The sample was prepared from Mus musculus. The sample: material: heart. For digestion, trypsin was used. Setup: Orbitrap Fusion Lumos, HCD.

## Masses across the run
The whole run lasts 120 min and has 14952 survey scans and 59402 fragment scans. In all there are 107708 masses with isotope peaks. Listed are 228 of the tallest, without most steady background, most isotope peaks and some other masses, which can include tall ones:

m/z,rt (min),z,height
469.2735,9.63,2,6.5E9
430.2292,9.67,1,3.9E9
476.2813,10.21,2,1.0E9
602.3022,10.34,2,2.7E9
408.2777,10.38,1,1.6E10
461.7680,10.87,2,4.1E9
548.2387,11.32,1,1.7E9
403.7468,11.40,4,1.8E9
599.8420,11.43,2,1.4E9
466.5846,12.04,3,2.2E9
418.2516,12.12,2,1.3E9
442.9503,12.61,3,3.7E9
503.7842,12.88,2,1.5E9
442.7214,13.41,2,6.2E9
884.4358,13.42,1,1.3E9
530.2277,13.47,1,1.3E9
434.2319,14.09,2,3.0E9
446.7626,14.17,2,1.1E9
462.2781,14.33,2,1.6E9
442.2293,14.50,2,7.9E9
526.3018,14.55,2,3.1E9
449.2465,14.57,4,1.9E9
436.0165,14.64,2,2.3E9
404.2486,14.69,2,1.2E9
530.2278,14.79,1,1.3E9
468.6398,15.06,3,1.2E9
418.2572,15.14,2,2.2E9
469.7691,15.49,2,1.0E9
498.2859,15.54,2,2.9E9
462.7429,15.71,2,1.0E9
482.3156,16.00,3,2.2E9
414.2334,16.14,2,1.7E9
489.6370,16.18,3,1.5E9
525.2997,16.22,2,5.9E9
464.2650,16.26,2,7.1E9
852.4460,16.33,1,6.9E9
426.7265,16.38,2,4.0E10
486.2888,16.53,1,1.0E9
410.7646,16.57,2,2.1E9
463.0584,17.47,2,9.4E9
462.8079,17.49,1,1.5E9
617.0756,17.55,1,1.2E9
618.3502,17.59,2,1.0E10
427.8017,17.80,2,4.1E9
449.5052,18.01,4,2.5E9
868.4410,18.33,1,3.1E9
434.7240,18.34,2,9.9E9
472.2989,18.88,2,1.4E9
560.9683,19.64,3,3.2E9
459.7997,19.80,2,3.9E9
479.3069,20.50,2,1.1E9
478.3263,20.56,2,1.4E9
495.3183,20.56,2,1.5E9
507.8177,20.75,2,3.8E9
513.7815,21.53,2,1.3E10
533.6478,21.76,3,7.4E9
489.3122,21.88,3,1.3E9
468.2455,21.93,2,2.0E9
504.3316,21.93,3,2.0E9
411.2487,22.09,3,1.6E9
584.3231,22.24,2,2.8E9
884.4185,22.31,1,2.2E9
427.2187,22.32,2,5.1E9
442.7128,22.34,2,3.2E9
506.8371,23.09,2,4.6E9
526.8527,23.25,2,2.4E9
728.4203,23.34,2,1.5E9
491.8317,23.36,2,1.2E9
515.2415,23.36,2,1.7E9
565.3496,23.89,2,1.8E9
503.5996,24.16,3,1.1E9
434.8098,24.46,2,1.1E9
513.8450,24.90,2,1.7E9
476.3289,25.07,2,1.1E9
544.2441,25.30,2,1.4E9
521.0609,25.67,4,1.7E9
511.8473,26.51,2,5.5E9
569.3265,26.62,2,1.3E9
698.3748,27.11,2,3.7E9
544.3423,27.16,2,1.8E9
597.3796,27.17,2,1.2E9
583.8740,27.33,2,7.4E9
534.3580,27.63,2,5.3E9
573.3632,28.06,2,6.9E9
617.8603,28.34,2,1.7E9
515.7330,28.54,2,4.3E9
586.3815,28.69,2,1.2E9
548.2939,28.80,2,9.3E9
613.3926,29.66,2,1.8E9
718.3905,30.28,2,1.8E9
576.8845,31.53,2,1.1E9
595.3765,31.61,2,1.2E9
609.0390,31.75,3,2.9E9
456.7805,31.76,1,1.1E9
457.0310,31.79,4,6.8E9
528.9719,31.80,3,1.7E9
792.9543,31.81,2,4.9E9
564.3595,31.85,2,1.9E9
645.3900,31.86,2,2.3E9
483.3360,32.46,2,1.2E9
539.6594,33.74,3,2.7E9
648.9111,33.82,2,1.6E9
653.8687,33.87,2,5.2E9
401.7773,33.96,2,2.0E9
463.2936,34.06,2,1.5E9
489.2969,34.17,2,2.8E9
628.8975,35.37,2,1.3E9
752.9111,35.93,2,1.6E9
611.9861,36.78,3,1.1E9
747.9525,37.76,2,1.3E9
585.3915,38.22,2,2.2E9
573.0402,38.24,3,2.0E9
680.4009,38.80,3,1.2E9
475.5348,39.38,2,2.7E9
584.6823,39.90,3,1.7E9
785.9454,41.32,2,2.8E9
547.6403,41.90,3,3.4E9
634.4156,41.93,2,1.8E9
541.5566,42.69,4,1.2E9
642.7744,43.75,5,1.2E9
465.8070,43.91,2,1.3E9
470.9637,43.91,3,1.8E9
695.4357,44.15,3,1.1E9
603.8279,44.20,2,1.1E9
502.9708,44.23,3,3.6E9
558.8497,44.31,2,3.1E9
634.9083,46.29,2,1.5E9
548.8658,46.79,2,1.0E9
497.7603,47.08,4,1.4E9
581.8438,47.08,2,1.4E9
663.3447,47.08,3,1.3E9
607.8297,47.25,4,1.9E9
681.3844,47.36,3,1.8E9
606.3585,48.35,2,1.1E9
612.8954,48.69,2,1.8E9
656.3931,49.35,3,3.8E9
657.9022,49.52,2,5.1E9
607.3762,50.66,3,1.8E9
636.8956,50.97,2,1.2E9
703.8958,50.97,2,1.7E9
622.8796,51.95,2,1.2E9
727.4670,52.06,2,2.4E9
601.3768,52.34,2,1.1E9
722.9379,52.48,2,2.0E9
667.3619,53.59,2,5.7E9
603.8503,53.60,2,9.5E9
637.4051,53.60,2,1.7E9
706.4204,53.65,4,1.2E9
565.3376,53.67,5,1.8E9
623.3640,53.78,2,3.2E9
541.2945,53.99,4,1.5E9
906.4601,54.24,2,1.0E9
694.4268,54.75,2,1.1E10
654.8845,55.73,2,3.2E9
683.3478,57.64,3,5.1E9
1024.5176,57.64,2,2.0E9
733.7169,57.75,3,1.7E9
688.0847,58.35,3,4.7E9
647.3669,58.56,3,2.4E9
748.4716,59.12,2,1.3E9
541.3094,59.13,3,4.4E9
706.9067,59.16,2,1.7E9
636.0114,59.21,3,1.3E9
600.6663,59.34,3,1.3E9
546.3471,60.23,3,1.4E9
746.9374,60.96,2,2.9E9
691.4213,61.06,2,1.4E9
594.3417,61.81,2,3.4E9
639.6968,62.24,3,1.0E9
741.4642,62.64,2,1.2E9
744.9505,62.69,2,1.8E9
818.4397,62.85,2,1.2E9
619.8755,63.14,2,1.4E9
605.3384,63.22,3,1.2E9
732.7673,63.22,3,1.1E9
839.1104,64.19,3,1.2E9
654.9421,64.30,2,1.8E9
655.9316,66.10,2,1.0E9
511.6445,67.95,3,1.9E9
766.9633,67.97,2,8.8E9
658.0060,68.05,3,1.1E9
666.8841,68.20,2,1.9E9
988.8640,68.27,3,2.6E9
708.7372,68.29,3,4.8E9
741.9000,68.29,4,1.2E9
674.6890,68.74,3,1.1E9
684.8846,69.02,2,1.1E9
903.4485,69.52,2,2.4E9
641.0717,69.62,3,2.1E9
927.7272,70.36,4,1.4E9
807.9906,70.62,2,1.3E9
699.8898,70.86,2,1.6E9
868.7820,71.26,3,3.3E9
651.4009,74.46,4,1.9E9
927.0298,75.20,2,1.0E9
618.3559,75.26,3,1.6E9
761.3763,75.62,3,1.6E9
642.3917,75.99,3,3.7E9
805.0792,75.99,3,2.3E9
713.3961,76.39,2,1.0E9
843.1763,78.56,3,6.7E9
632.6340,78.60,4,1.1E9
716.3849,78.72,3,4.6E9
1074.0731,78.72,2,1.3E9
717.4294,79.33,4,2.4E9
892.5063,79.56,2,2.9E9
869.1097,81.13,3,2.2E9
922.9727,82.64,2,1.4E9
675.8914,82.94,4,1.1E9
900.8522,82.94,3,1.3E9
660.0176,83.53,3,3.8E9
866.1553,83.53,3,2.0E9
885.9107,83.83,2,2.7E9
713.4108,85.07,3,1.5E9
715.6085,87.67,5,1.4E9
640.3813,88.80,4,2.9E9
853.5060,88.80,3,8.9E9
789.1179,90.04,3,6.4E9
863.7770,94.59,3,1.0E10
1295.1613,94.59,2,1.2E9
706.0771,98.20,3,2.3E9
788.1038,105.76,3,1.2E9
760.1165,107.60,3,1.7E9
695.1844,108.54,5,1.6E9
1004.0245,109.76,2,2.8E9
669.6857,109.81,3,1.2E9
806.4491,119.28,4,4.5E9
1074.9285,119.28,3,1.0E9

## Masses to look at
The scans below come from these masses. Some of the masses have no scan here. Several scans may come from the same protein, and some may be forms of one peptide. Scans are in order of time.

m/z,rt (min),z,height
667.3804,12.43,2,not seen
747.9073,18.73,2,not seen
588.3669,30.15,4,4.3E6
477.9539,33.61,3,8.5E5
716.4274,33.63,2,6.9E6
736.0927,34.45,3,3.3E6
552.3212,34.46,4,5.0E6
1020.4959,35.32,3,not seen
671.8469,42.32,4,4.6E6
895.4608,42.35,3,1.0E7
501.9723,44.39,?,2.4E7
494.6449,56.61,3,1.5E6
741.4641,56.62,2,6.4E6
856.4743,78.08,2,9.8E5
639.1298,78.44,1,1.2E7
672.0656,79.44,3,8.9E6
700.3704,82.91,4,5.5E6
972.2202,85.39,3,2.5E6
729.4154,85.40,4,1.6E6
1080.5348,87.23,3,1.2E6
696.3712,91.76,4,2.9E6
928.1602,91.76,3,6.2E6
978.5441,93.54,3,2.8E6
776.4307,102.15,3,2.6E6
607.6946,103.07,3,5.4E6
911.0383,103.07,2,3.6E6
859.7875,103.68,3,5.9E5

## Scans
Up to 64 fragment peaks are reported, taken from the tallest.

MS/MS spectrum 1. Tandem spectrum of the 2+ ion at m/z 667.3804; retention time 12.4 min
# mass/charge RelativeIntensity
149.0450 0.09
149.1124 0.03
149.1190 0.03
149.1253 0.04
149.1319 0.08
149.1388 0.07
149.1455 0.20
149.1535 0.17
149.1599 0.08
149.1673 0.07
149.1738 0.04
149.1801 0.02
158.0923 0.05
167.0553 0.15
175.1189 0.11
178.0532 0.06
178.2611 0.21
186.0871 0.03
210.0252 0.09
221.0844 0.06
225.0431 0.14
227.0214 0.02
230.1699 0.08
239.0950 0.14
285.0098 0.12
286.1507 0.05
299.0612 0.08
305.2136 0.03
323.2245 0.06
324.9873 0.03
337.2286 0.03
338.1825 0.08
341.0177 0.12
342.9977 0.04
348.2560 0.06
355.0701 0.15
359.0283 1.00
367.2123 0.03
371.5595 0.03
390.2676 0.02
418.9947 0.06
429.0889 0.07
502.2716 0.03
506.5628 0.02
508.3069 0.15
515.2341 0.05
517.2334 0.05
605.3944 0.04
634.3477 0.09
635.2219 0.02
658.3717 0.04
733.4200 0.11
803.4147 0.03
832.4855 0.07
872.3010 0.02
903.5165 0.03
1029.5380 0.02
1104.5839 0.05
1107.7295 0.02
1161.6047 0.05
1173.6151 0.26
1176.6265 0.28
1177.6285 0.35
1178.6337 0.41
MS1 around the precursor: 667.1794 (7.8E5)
Call: [+304.2071]-GSGQVVAQQR (confidence 0.75)
Source protein: Dihydropyrimidinase-related protein 2 (Dpysl2, A0AAQ4VMY7), if the peptide is right
Ion assignments: y1-NH3 158.0923, y1 175.1189, y2-NH3 286.1507, whole tag 305.2136, y4 502.2716, b4 634.3477, p-H2O²⁺ 658.3717, b5 733.4200, b6 832.4855, b7 903.5165

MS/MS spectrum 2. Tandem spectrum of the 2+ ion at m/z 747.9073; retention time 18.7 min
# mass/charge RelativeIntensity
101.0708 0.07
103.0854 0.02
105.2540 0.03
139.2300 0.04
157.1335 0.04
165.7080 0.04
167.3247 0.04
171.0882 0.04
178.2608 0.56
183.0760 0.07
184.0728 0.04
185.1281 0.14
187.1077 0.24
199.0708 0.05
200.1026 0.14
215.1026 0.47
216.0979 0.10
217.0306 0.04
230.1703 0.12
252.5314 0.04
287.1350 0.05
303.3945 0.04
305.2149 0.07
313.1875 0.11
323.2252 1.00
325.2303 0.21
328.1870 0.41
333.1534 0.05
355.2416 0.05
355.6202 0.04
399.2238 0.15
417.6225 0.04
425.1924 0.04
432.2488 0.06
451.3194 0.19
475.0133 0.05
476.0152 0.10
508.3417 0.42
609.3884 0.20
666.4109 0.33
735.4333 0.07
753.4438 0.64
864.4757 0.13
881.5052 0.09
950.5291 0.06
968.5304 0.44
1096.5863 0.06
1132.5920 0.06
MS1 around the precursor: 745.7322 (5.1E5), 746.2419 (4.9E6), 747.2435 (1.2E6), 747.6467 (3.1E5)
Call: DVIAQSQSGTGK[+304.2071] (confidence 0.99)
Source protein: Eukaryotic initiation factor 4A-III (Eif4a3, Q91VC3)
Ion assignments: immonium Q 101.0708, int IA-CO 157.1335, int IA 185.1281, a2 187.1077, int AQ 200.1026, b2 215.1026, int QS 216.0979, int AQS 287.1350, whole tag 305.2149, int IAQ 313.1875, b3 328.1870, b4 399.2238, y6-H2O²⁺ 432.2488, y1 451.3194, y2 508.3417, y3 609.3884, y4 666.4109, y5-H2O 735.4333, y5 753.4438, y6-NH3 864.4757, y6 881.5052, y7-H2O 950.5291, y7 968.5304, y8 1096.5863

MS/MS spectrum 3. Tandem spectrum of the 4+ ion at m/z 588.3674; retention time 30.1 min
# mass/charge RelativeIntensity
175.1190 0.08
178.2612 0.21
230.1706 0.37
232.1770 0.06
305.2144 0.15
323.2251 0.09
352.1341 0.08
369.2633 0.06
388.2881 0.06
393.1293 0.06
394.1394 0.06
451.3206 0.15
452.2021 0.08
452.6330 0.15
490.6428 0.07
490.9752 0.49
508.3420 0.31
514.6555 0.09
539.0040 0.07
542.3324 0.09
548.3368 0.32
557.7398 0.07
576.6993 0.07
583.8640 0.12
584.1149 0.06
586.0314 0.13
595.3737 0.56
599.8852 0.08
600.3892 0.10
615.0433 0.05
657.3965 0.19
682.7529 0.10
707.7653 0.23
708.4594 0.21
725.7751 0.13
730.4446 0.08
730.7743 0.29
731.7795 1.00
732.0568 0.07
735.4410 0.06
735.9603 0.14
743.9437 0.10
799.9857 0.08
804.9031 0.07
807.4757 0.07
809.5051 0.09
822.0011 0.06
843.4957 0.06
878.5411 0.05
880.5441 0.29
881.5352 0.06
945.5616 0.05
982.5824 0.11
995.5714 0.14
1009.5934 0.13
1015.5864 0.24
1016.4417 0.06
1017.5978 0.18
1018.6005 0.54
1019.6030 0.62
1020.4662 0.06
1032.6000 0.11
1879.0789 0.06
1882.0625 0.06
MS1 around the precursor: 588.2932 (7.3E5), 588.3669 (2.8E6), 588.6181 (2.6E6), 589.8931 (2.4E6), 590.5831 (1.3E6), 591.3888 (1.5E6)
Call: [+304.2071]-K[+304.2071]AK[+304.2071]DDATLSGK[+304.2071] (confidence 0.99)
Source protein: 28 kDa heat- and acid-stable phosphoprotein (Pdap1, Q3UHX2)
Ion assignments: whole tag 305.2144, b1²⁺ 369.2633, y1 451.3206, b4³⁺ 452.6330, b5³⁺ 490.9752, y2 508.3420, b6³⁺ 514.6555, b7³⁺ 548.3368, p-H2O⁴⁺ 583.8640, p-NH3⁴⁺ 584.1149, b8³⁺ 586.0314, y3 595.3737, b9³⁺ 615.0433, y4 708.4594, b5²⁺ 735.9603, y10²⁺ 807.4757, y5 809.5051, b7²⁺ 822.0011, b8²⁺ 878.5411, y6 880.5441, y7 995.5714

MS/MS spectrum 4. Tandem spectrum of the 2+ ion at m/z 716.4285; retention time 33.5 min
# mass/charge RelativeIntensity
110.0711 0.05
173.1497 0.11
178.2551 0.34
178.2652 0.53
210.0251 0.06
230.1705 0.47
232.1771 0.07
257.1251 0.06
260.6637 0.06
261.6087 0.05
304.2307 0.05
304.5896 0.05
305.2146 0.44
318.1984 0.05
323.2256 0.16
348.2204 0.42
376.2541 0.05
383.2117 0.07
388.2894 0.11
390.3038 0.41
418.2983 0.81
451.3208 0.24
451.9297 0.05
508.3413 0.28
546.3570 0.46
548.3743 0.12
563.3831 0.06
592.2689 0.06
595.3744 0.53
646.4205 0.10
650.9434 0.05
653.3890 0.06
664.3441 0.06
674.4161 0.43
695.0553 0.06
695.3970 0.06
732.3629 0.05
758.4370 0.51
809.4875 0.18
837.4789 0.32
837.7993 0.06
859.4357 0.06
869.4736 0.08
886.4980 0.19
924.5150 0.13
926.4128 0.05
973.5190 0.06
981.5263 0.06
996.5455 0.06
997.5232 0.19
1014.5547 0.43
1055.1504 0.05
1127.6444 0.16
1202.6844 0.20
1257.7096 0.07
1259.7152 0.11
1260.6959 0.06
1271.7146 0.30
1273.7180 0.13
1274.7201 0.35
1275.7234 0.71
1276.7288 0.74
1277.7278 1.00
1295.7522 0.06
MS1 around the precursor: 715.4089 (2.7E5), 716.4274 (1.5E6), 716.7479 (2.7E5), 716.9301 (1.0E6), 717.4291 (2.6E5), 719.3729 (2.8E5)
Call: [+304.2071]-IQQYSGK[+304.2071] (confidence 0.99)
Source protein: Transmembrane protein 186 (Tmem186, Q9CR76)
Ion assignments: whole tag 305.2146, a1 390.3038, b1 418.2983, y1 451.3208, y2 508.3413, b2 546.3570, y3 595.3744, a3 646.4205, b3 674.4161, y4 758.4370, a4 809.4875, b4 837.4789, y5-NH3 869.4736, y5 886.4980, b5 924.5150, b6 981.5263, y6-H2O 996.5455, y6-NH3 997.5232, y6 1014.5547

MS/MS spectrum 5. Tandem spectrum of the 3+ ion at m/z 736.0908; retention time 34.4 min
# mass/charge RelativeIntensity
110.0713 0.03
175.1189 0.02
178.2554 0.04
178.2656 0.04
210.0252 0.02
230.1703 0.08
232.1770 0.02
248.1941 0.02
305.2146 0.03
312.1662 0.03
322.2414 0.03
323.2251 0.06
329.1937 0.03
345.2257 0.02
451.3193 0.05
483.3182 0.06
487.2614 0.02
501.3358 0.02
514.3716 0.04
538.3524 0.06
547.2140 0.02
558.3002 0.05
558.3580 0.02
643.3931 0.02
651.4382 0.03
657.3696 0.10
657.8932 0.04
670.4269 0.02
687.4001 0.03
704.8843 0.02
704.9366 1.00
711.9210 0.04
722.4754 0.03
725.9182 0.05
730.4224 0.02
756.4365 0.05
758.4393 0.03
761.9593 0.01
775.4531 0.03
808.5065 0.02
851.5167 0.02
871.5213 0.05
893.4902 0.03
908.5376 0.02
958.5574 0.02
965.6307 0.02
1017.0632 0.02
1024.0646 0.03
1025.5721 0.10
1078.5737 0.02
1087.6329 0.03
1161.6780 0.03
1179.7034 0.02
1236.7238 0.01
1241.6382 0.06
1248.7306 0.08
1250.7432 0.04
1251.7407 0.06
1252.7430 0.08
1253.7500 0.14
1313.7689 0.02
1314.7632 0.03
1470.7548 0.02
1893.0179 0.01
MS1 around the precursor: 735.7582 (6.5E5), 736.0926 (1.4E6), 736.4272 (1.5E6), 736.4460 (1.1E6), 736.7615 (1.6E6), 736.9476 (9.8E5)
Call: [+304.2071]-K[+304.2071]LDYGQHVVAGTPGR (confidence 0.99)
Source protein: Eukaryotic initiation factor 4A-III (Eif4a3, Q91VC3)
Ion assignments: immonium H 110.0713, y1 175.1189, whole tag 305.2146, y3-NH3 312.1662, y3 329.1937, b3²⁺ 483.3182, y5 487.2614, y6 558.3002, y7 657.3696, b7²⁺ 725.9182, p-NH3³⁺ 730.4224, y8 756.4365, b8²⁺ 775.4531, y9 893.4902, b3 965.6307, y11 1078.5737, y12 1241.6382, b6 1313.7689

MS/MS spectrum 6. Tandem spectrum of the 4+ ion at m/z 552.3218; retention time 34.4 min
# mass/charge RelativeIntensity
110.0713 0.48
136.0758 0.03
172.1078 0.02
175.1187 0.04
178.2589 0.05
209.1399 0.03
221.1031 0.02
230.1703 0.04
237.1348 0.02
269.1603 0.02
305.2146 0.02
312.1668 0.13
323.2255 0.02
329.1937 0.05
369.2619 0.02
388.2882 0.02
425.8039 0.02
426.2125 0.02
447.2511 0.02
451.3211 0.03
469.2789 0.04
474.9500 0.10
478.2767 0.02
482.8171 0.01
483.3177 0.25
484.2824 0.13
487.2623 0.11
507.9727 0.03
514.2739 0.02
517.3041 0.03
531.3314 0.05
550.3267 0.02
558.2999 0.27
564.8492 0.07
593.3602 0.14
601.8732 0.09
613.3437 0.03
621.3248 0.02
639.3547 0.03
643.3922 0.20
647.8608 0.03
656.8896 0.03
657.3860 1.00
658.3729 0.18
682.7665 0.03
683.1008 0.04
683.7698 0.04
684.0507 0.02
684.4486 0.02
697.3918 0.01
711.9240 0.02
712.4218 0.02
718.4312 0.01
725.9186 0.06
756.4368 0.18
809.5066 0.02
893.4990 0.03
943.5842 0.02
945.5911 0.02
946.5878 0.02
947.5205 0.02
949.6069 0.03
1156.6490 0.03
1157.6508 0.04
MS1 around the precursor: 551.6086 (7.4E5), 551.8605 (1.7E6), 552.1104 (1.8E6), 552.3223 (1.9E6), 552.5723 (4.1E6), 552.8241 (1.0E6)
The same neutral mass as scan 5, in a different charge state and at about the same time. The peaks in common include scan 5's b3²⁺, b7²⁺, y1, y3, y5, y6, y8 and y9.
Call: [+304.2071]-K[+304.2071]LDYGQHVVAGTPGR (confidence 0.99)
Source protein: Eukaryotic initiation factor 4A-III (Eif4a3, Q91VC3)
Ion assignments: immonium H 110.0713, immonium Y 136.0758, y1 175.1187, int HV-CO 209.1399, int HV 237.1348, whole tag 305.2146, y3-NH3 312.1668, y3 329.1937, b1²⁺ 369.2619, b2²⁺ 425.8039, y9²⁺ 447.2511, b3²⁺ 483.3177, b7³⁺ 484.2824, y5 487.2623, b8³⁺ 517.3041, b9³⁺ 550.3267, y6 558.2999, b4²⁺ 564.8492, b5²⁺ 593.3602, y12²⁺ 621.3248, y7-H2O 639.3547, b6²⁺ 657.3860, b7²⁺ 725.9186, y8 756.4368, y9 893.4990

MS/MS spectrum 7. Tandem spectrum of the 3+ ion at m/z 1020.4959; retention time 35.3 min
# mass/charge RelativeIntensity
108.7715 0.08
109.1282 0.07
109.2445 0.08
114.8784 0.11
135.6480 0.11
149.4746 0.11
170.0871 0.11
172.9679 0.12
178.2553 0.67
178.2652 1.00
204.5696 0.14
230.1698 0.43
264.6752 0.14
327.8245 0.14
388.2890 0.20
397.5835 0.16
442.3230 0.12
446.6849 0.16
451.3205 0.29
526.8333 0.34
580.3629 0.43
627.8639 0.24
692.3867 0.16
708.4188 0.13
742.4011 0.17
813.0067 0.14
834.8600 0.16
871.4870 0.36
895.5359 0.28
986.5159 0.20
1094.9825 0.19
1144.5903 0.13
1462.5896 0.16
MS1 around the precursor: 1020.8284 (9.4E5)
Call: [+304.2071]-K[+304.2071]SLDSDESEDEDDDYQQ[+0.9840]K[+304.2071] (confidence 0.90)
Source protein: 28 kDa heat- and acid-stable phosphoprotein (Pdap1, Q3UHX2)
Ion assignments: y1 451.3205, b4²⁺ 526.8333, y2 580.3629, b6²⁺ 627.8639, b7²⁺ 692.3867, y3 708.4188, y4 871.4870, y5 986.5159

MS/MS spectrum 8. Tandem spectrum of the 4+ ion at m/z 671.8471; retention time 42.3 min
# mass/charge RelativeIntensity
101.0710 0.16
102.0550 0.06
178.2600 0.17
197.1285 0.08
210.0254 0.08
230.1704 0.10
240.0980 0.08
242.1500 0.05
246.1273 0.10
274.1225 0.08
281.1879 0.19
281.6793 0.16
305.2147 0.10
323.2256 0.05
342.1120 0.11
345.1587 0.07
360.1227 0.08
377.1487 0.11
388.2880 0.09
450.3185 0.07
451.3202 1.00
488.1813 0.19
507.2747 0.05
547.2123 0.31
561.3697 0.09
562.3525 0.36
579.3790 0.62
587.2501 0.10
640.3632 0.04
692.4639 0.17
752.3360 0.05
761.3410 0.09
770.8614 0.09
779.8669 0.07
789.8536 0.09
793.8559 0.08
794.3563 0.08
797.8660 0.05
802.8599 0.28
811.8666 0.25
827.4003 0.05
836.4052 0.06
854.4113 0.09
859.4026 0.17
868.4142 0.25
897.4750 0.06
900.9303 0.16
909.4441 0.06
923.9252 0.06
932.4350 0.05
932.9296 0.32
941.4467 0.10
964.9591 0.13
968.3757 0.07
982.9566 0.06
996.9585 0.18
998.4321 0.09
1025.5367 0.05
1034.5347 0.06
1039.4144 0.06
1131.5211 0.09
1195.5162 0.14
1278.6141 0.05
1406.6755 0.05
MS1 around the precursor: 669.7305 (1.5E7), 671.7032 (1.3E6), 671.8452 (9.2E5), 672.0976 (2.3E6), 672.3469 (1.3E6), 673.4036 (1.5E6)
Call: SERSSYEVEELPVTEQELQK[+304.2071] (confidence 0.90)
Source protein: Vacuolar protein sorting 13D (Vps13d, B1ART2)
Ion assignments: immonium Q 101.0710, immonium E 102.0550, y2-NH3²⁺ 281.6793, whole tag 305.2147, y1 451.3202, y2-H2O 561.3697, y2-NH3 562.3525, y2 579.3790, y3 692.4639, b15-H2O²⁺ 859.4026, b16-NH3²⁺ 923.9252, b16²⁺ 932.4350, b17²⁺ 996.9585

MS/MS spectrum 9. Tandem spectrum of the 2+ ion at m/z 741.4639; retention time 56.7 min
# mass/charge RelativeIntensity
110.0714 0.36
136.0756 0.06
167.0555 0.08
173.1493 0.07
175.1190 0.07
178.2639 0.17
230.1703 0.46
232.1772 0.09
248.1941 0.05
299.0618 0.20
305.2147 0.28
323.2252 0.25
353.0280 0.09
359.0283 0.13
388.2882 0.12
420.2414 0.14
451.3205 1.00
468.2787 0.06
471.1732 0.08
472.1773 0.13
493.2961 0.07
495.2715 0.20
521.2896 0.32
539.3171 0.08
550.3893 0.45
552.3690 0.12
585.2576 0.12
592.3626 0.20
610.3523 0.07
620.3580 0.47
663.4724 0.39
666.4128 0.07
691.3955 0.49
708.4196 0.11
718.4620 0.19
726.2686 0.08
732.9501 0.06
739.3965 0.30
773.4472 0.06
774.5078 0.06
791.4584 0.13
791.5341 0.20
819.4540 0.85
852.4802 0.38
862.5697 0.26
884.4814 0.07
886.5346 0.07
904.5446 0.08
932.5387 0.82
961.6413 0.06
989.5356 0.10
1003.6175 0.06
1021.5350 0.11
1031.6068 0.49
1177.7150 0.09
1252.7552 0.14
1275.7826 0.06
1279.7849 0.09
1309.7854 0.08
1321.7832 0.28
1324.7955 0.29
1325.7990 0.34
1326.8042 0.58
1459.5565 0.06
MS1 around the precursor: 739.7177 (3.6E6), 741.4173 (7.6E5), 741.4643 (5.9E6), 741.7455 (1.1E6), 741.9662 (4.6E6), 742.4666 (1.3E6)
Call: [+304.2071]-DTVANILK[+304.2071] (confidence 0.95)
Source protein: DNA replication ATP-dependent helicase/nuclease DNA2 (Dna2, Q6ZQJ5)
Ion assignments: whole tag 305.2147, b1 420.2414, y1 451.3205, a2 493.2961, b2 521.2896, a3 592.3626, b3 620.3580, b4 691.3955, p-NH3²⁺ 732.9501, y4-NH3 774.5078, y4 791.5341, y5 862.5697, y6 961.6413, a7 1003.6175, b7 1031.6068

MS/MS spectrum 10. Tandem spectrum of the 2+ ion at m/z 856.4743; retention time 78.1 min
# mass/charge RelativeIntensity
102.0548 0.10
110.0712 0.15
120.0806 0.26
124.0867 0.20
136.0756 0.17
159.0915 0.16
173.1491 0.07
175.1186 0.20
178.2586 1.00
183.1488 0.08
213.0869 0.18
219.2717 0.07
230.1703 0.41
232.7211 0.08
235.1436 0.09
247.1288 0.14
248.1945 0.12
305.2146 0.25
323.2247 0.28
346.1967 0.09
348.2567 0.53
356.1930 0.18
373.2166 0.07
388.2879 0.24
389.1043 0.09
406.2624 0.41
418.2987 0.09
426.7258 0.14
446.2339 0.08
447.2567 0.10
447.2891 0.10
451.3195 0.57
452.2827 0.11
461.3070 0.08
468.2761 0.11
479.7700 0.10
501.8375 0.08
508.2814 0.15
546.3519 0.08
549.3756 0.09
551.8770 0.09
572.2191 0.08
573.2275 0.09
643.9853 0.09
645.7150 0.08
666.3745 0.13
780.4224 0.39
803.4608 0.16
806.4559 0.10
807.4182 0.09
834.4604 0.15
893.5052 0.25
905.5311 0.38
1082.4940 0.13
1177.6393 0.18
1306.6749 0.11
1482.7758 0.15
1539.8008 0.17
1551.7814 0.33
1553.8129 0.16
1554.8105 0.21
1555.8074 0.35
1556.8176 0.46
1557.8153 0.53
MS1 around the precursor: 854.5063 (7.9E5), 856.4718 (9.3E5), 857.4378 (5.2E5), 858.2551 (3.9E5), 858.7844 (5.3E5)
Call: [+304.2071]-TEASLVWFTPTR (confidence 0.99)
Source protein: DNA polymerase subunit gamma-2 (Polg2, Q9QZM2)
Ion assignments: immonium E 102.0548, immonium F 120.0806, immonium W 159.0915, y1 175.1186, whole tag 305.2146, y3-NH3 356.1930, y3 373.2166, b1 406.2624, b5 806.4559, y6 807.4182, b6 905.5311, y10 1177.6393, y11 1306.6749

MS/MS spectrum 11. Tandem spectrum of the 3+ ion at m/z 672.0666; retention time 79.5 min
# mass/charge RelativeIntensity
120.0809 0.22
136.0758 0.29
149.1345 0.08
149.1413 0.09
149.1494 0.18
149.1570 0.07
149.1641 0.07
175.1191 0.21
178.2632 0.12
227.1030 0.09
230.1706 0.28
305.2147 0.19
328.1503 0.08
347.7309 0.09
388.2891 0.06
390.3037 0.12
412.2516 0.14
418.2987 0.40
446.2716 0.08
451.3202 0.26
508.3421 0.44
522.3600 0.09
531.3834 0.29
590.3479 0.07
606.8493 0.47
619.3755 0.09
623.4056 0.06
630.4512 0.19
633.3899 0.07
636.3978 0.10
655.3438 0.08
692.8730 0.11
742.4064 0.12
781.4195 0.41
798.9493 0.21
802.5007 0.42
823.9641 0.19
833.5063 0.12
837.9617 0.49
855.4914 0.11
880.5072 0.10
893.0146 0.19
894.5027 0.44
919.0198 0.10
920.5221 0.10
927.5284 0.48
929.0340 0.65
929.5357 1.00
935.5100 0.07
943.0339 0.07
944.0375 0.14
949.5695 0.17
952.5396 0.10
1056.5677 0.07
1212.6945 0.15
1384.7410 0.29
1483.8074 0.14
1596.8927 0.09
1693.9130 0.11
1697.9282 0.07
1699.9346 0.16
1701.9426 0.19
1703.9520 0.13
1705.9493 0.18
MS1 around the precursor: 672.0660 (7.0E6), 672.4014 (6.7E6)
Call: [+304.2071]-LLVGDFIEESK[+304.2071]R (confidence 0.99)
Source protein: Vacuolar protein sorting 13D (Vps13d, B1ART2)
Ion assignments: immonium F 120.0809, y1 175.1191, whole tag 305.2147, y3²⁺ 347.7309, a1 390.3037, y4²⁺ 412.2516, b1 418.2987, b2 531.3834, y7²⁺ 606.8493, b3 630.4512, y9²⁺ 692.8730, y10²⁺ 742.4064, y11²⁺ 798.9493, b5 802.5007, y5-NH3 935.5100, b6 949.5695, y5 952.5396, y7 1212.6945, y9 1384.7410, y10 1483.8074, y11 1596.8927

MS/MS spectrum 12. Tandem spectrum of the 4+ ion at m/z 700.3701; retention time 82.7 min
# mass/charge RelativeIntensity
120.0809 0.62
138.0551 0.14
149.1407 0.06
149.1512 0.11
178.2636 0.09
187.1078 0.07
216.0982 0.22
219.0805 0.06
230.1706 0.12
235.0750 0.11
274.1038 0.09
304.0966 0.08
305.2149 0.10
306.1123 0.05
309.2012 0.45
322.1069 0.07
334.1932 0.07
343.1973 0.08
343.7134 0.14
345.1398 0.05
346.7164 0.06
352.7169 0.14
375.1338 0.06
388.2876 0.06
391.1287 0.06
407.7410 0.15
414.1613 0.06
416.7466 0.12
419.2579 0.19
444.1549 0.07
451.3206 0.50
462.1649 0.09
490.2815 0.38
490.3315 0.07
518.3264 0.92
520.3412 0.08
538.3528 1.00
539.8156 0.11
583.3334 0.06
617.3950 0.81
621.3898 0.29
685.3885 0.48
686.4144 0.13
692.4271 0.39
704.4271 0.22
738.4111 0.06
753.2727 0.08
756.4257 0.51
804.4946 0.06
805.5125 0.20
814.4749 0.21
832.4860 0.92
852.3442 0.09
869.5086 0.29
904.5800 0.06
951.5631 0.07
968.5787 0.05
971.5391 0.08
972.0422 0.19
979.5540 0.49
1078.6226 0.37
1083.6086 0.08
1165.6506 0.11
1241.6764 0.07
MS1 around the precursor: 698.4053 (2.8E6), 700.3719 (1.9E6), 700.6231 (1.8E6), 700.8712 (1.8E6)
Call: [+304.2071]-NVVSQFVSSM[+15.9949]SASADVLAM[+15.9949]SK[+304.2071] (confidence 0.99)
Source protein: Cytochrome b-c1 complex subunit Rieske, mitochondrial (Uqcrfs1, Q9CR68)
Ion assignments: immonium F 120.0809, int VS 187.1078, int SQ 216.0982, int AM[+15.9949] 219.0805, int SM[+15.9949] 235.0750, int SAD 274.1038, int SSM[+15.9949]-H2O 304.0966, whole tag 305.2149, int M[+15.9949]SA 306.1123, int SSM[+15.9949] 322.1069, y3-H2O²⁺ 334.1932, y3²⁺ 343.1973, int ASAD 345.1398, b1 419.2579, y1 451.3206, a2 490.3315, b2 518.3264, y2-H2O 520.3412, y2 538.3528, b3 617.3950, y3-CH4SO 621.3898, y3 685.3885, b4-H2O 686.4144, y4-CH4SO 692.4271, b4 704.4271, y4-H2O 738.4111, y4 756.4257, a5 804.4946, y5-CH4SO 805.5125, b5-H2O 814.4749, b5 832.4860, y5 869.5086, y6-CH4SO 904.5800, a6 951.5631, y6 968.5787, b6 979.5540, b7 1078.6226, y7 1083.6086, b8 1165.6506, y9 1241.6764

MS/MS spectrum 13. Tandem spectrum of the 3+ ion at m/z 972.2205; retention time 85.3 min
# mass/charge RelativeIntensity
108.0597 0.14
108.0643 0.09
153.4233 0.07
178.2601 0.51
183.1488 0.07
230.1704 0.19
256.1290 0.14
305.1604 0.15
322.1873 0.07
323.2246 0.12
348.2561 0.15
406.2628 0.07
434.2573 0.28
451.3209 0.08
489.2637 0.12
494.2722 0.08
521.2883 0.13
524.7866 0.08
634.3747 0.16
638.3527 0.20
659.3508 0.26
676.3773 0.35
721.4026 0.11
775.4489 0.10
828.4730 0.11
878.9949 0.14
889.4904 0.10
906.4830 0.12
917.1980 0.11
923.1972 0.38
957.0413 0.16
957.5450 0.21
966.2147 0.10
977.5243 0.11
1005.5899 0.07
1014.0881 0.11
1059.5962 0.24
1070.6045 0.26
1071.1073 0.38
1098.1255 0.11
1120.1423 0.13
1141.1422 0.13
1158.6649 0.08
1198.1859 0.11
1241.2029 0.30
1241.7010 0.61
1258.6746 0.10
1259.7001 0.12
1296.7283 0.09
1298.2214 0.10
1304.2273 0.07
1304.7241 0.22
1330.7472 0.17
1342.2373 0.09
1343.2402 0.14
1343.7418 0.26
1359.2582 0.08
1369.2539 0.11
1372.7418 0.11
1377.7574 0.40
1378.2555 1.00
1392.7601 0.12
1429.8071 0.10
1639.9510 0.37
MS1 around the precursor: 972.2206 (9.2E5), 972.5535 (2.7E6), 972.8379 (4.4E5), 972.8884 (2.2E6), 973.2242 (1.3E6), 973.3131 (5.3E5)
Call: [+304.2071]-ESLSGQAAARPLVATVGLNVPASVRF (confidence 0.99)
Source protein: Cytochrome b-c1 complex subunit Rieske, mitochondrial (Uqcrfs1, Q9CR68)
Ion assignments: int PAS 256.1290, y2-NH3 305.1604, y2 322.1873, a1 406.2628, b1 434.2573, b2 521.2883, b3 634.3747, b10²⁺ 638.3527, y6-NH3 659.3508, y6 676.3773, b4 721.4026, y7 775.4489, b14²⁺ 828.4730, b15²⁺ 878.9949, y8 889.4904, b6 906.4830, b17²⁺ 957.0413, b17²⁺ isotope 957.5450, p-H2O³⁺ 966.2147, b7 977.5243, y10 1059.5962, b19²⁺ 1070.6045, b19²⁺ isotope 1071.1073, b20²⁺ 1120.1423, y23²⁺ 1141.1422, y11 1158.6649, y25²⁺ 1241.2029, y12-H2O 1241.7010, b10-NH3 1258.6746, y12 1259.7001, y13 1330.7472, b11 1372.7418, y14 1429.8071, y16 1639.9510

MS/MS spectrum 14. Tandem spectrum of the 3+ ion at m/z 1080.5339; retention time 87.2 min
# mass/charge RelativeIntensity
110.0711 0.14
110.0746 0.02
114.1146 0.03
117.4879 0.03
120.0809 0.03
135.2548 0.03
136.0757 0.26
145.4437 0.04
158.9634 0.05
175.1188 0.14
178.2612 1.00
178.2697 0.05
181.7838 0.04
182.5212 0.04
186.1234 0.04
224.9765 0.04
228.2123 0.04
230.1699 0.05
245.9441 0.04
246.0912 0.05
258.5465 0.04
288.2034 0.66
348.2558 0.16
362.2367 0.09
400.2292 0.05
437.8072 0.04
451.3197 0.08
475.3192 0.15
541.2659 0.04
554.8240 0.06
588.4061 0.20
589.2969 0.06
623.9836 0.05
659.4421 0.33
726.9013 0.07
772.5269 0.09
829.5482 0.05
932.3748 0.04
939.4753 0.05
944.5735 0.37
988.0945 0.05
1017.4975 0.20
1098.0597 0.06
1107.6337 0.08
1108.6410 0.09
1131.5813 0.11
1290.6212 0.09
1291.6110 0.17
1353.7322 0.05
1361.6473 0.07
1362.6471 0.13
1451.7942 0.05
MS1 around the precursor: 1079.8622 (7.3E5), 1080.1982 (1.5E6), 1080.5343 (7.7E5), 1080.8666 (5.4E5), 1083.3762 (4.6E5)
Call: [+304.2071]-GLLALGDYM[+15.9949]NVQC[+57.0215]HAC[+57.0215]VGGTNVGEDIR (confidence 0.90)
Source protein: a variant or close relative of Eukaryotic initiation factor 4A-III (Eif4a3, Q91VC3)
Ion assignments: immonium H 110.0711, immonium Y 136.0757, y1 175.1188, y2 288.2034, b1 362.2367, b2 475.3192, b3 588.4061, y5 589.2969, b4 659.4421, b5 772.5269, b6 829.5482, b7 944.5735, y10 1017.4975, b8 1107.6337, b8 isotope 1108.6410

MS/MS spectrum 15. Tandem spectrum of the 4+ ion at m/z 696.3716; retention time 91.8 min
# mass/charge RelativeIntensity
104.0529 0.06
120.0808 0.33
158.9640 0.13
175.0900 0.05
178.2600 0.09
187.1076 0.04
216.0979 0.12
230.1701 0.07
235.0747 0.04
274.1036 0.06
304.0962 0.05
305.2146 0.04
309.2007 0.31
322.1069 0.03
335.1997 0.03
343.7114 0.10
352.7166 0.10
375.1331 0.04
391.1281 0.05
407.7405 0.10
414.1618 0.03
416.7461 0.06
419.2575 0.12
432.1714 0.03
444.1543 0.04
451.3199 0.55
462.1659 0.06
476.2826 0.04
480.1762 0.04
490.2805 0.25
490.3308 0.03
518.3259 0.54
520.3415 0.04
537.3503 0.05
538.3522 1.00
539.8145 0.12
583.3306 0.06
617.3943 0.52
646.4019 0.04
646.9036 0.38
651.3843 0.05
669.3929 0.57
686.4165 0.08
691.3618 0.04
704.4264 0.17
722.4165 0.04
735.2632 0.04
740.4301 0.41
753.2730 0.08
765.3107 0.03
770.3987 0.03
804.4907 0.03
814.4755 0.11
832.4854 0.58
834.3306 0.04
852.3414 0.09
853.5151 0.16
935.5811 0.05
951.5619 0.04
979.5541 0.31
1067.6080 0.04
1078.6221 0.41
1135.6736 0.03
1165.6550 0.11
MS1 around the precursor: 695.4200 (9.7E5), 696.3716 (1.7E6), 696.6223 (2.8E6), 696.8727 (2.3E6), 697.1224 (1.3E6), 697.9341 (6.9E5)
Against scan 12, this peptide measures about 15.99 Da lighter. Recurring here: that scan's b3, b4, b5, b6, b7, b8, y1 and y2. Shifted by that mass, divided by the ion's charge: scan 12's y3 to 669.3929, y3²⁺ to 335.1997, y4 to 740.4301, y5 to 853.5151, y7 to 1067.6080.
Call: [+304.2071]-NVVSQFVSSM[+15.9949]SASADVLAMSK[+304.2071] (confidence 0.99)
Source protein: Cytochrome b-c1 complex subunit Rieske, mitochondrial (Uqcrfs1, Q9CR68)
Ion assignments: immonium M 104.0529, immonium F 120.0808, int VS 187.1076, int SQ 216.0979, int SM[+15.9949] 235.0747, int SAD 274.1036, int SSM[+15.9949]-H2O 304.0962, whole tag 305.2146, int SSM[+15.9949] 322.1069, y3²⁺ 335.1997, b1 419.2575, y1 451.3199, a2 490.3308, b2 518.3259, y2-H2O 520.3415, y2 538.3522, b3 617.3943, y3-H2O 651.3843, y3 669.3929, b4-H2O 686.4165, b4 704.4264, y4-H2O 722.4165, y4 740.4301, a5 804.4907, b5-H2O 814.4755, b5 832.4854, y5 853.5151, a6 951.5619, b6 979.5541, y7 1067.6080, b7 1078.6221, b8 1165.6550

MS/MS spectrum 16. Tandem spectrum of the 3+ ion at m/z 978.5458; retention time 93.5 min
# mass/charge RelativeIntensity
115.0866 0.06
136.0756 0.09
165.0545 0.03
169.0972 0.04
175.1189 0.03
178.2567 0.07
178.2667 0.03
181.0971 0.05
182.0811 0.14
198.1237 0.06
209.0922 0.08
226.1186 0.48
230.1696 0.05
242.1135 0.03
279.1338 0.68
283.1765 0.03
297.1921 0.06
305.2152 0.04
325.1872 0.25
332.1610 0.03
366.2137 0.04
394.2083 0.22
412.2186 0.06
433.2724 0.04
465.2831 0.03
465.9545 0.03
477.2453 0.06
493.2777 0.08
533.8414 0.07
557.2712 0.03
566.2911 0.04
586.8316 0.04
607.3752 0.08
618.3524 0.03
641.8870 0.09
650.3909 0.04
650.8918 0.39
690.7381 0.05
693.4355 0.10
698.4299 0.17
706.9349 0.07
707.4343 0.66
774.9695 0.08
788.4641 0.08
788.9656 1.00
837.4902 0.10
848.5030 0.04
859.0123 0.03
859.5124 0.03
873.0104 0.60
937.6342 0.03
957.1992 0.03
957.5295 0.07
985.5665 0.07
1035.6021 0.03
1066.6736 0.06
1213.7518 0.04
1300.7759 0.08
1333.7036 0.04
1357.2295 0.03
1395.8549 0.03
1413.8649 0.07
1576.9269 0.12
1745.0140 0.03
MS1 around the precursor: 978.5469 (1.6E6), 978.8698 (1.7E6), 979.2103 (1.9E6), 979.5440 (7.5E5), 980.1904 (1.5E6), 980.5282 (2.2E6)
Call: unidentified

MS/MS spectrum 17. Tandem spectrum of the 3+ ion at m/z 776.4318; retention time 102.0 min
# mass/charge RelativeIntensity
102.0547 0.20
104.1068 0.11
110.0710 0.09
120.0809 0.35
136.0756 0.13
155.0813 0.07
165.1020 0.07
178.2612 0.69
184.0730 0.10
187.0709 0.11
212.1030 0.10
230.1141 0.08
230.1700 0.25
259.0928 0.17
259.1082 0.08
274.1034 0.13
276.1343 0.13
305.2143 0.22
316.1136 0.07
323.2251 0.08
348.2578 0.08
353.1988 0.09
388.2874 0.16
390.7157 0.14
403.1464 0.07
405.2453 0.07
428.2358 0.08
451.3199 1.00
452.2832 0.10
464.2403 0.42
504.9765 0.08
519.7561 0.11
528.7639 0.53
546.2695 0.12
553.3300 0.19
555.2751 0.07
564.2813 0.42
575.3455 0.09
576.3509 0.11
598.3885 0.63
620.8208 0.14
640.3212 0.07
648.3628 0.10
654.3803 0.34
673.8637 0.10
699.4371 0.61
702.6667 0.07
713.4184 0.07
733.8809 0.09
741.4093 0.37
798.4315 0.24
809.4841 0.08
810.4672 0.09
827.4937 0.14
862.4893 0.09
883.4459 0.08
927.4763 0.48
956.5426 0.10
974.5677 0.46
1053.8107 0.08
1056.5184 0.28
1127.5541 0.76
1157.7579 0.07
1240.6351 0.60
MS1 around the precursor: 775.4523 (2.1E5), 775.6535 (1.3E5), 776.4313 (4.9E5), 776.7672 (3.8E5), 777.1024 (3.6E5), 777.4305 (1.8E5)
Call: [+304.2071]-FTTSGEEALIFQTFK[+304.2071] (confidence 0.99)
Source protein: Vacuolar protein sorting 13D (Vps13d, B1ART2)
Ion assignments: immonium E 102.0547, immonium F 120.0809, int GE 187.0709, int QT-H2O 212.1030, int QT 230.1141, int EE 259.0928, int SGE 274.1034, int FQ 276.1343, whole tag 305.2143, int GEE 316.1136, int SGEE 403.1464, y4-H2O²⁺ 405.2453, y1 451.3199, b1 452.2832, b2 553.3300, y2 598.3885, b3 654.3803, y3 699.4371, a4 713.4184, b4 741.4093, b5 798.4315, y4-H2O 809.4841, y4-NH3 810.4672, y4 827.4937, b6 927.4763, y5 974.5677, b7 1056.5184, b8 1127.5541, b9 1240.6351

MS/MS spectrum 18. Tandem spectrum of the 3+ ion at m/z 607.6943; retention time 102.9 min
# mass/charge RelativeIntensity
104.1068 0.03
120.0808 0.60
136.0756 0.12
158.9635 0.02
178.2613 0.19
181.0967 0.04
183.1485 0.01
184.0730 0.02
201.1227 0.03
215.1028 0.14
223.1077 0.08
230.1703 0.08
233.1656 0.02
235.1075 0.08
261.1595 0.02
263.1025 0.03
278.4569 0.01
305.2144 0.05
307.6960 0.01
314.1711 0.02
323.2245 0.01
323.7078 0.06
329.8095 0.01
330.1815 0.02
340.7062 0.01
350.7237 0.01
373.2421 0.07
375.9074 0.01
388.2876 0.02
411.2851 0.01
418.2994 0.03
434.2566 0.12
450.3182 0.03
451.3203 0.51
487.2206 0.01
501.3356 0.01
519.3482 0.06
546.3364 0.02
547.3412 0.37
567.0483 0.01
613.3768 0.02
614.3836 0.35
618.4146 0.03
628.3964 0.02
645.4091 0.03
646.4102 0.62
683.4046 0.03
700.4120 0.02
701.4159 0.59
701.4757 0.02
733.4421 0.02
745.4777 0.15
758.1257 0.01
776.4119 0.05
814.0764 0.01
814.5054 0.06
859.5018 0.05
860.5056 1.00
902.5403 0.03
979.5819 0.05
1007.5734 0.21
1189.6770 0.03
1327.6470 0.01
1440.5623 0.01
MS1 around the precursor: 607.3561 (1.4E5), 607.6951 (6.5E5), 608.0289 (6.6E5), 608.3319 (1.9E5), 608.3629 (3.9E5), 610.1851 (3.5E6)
Call: [+304.2071]-ELVVDFLSYK[+304.2071] (confidence 0.99)
Source protein: Bcl-2-like protein 1 (Bcl2l1, Q64373)
Ion assignments: immonium F 120.0808, immonium Y 136.0756, int LS 201.1227, int VD 215.1028, int FL-CO 233.1656, int DF-CO 235.1075, int FL 261.1595, int DF 263.1025, whole tag 305.2144, y2²⁺ 307.6960, int VVD 314.1711, b1 434.2566, y1 451.3203, a2 519.3482, b2 547.3412, y2 614.3836, a3 618.4146, b3-H2O 628.3964, b3 646.4102, y3-H2O 683.4046, y3 701.4159, b4 745.4777, y4 814.5054, b5 860.5056, a6 979.5819, b6 1007.5734, b8-H2O 1189.6770

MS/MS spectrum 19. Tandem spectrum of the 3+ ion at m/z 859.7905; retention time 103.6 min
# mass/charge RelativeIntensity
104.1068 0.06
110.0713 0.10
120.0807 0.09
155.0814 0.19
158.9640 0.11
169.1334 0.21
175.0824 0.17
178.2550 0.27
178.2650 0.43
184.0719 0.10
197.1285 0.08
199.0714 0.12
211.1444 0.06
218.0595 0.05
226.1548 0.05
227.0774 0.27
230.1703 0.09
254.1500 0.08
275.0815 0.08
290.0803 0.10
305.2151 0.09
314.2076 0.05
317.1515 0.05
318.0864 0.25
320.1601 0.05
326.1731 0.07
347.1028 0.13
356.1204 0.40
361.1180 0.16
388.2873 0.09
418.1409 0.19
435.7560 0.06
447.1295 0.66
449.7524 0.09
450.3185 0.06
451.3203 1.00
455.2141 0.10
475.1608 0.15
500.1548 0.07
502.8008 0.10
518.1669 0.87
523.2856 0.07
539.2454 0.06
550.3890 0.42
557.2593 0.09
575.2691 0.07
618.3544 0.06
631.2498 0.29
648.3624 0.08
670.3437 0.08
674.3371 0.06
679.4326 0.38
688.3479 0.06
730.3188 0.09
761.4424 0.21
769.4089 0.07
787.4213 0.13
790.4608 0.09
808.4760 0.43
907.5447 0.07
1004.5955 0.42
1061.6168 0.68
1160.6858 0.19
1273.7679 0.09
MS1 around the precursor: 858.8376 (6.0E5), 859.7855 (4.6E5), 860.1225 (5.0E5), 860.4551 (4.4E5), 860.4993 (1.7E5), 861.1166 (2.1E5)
Call: unassigned

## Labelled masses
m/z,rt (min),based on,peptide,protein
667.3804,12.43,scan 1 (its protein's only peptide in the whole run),[+304.2071]-GSGQVVAQQR (uncertain),"Dpysl2, if the peptide is right (rests on one peptide)"
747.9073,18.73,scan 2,DVIAQSQSGTGK[+304.2071],Eif4a3
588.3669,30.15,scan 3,[+304.2071]-K[+304.2071]AK[+304.2071]DDATLSGK[+304.2071],Pdap1
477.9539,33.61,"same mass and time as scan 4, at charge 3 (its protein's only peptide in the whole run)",[+304.2071]-IQQYSGK[+304.2071],Tmem186 (rests on one peptide)
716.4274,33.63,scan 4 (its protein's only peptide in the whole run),[+304.2071]-IQQYSGK[+304.2071],Tmem186 (rests on one peptide)
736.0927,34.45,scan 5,[+304.2071]-K[+304.2071]LDYGQHVVAGTPGR,Eif4a3
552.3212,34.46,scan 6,[+304.2071]-K[+304.2071]LDYGQHVVAGTPGR,Eif4a3
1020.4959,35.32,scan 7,[+304.2071]-K[+304.2071]SLDSDESEDEDDDYQQ[+0.9840]K[+304.2071],Pdap1
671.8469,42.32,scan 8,SERSSYEVEELPVTEQELQK[+304.2071],Vps13d
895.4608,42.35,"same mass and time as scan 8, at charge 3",SERSSYEVEELPVTEQELQK[+304.2071],Vps13d
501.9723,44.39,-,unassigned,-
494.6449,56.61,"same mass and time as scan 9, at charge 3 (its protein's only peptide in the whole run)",[+304.2071]-DTVANILK[+304.2071],Dna2 (rests on one peptide)
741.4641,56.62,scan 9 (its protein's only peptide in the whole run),[+304.2071]-DTVANILK[+304.2071],Dna2 (rests on one peptide)
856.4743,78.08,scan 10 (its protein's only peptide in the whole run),[+304.2071]-TEASLVWFTPTR,Polg2 (rests on one peptide)
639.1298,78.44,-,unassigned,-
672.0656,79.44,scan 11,[+304.2071]-LLVGDFIEESK[+304.2071]R,Vps13d
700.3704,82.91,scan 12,[+304.2071]-NVVSQFVSSM[+15.9949]SASADVLAM[+15.9949]SK[+304.2071],Uqcrfs1
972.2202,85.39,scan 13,[+304.2071]-ESLSGQAAARPLVATVGLNVPASVRF,Uqcrfs1
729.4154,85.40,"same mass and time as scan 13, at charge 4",[+304.2071]-ESLSGQAAARPLVATVGLNVPASVRF,Uqcrfs1
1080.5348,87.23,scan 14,[+304.2071]-GLLALGDYM[+15.9949]NVQC[+57.0215]HAC[+57.0215]VGGTNVGEDIR,a variant or close relative of Eif4a3
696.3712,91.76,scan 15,[+304.2071]-NVVSQFVSSM[+15.9949]SASADVLAMSK[+304.2071],Uqcrfs1
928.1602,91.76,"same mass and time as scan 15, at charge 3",[+304.2071]-NVVSQFVSSM[+15.9949]SASADVLAMSK[+304.2071],Uqcrfs1
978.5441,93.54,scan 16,unassigned,-
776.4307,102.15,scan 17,[+304.2071]-FTTSGEEALIFQTFK[+304.2071],Vps13d
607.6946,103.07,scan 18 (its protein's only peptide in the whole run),[+304.2071]-ELVVDFLSYK[+304.2071],Bcl2l1 (rests on one peptide)
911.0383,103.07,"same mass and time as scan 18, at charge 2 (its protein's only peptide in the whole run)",[+304.2071]-ELVVDFLSYK[+304.2071],Bcl2l1 (rests on one peptide)
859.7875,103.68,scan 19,unassigned,-

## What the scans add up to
- Scans 2, 5, 6 and 14: 3 peptides of Eukaryotic initiation factor 4A-III (Eif4a3, Q91VC3) or of its close relatives.
- Scans 3 and 7: 2 peptides of 28 kDa heat- and acid-stable phosphoprotein (Pdap1, Q3UHX2). These scans cover residues 56-73 and 162-172 of its 181 residues.
- Scans 8, 11 and 17: 3 peptides of Vacuolar protein sorting 13D (Vps13d, B1ART2). These scans cover residues 696-707, 1938-1952 and 3800-3819 of its 4390 residues.
- Scans 12, 13 and 15: 2 peptides of Cytochrome b-c1 complex subunit Rieske, mitochondrial (Uqcrfs1, Q9CR68). These scans cover residues 53-78 and 131-151 of its 274 residues.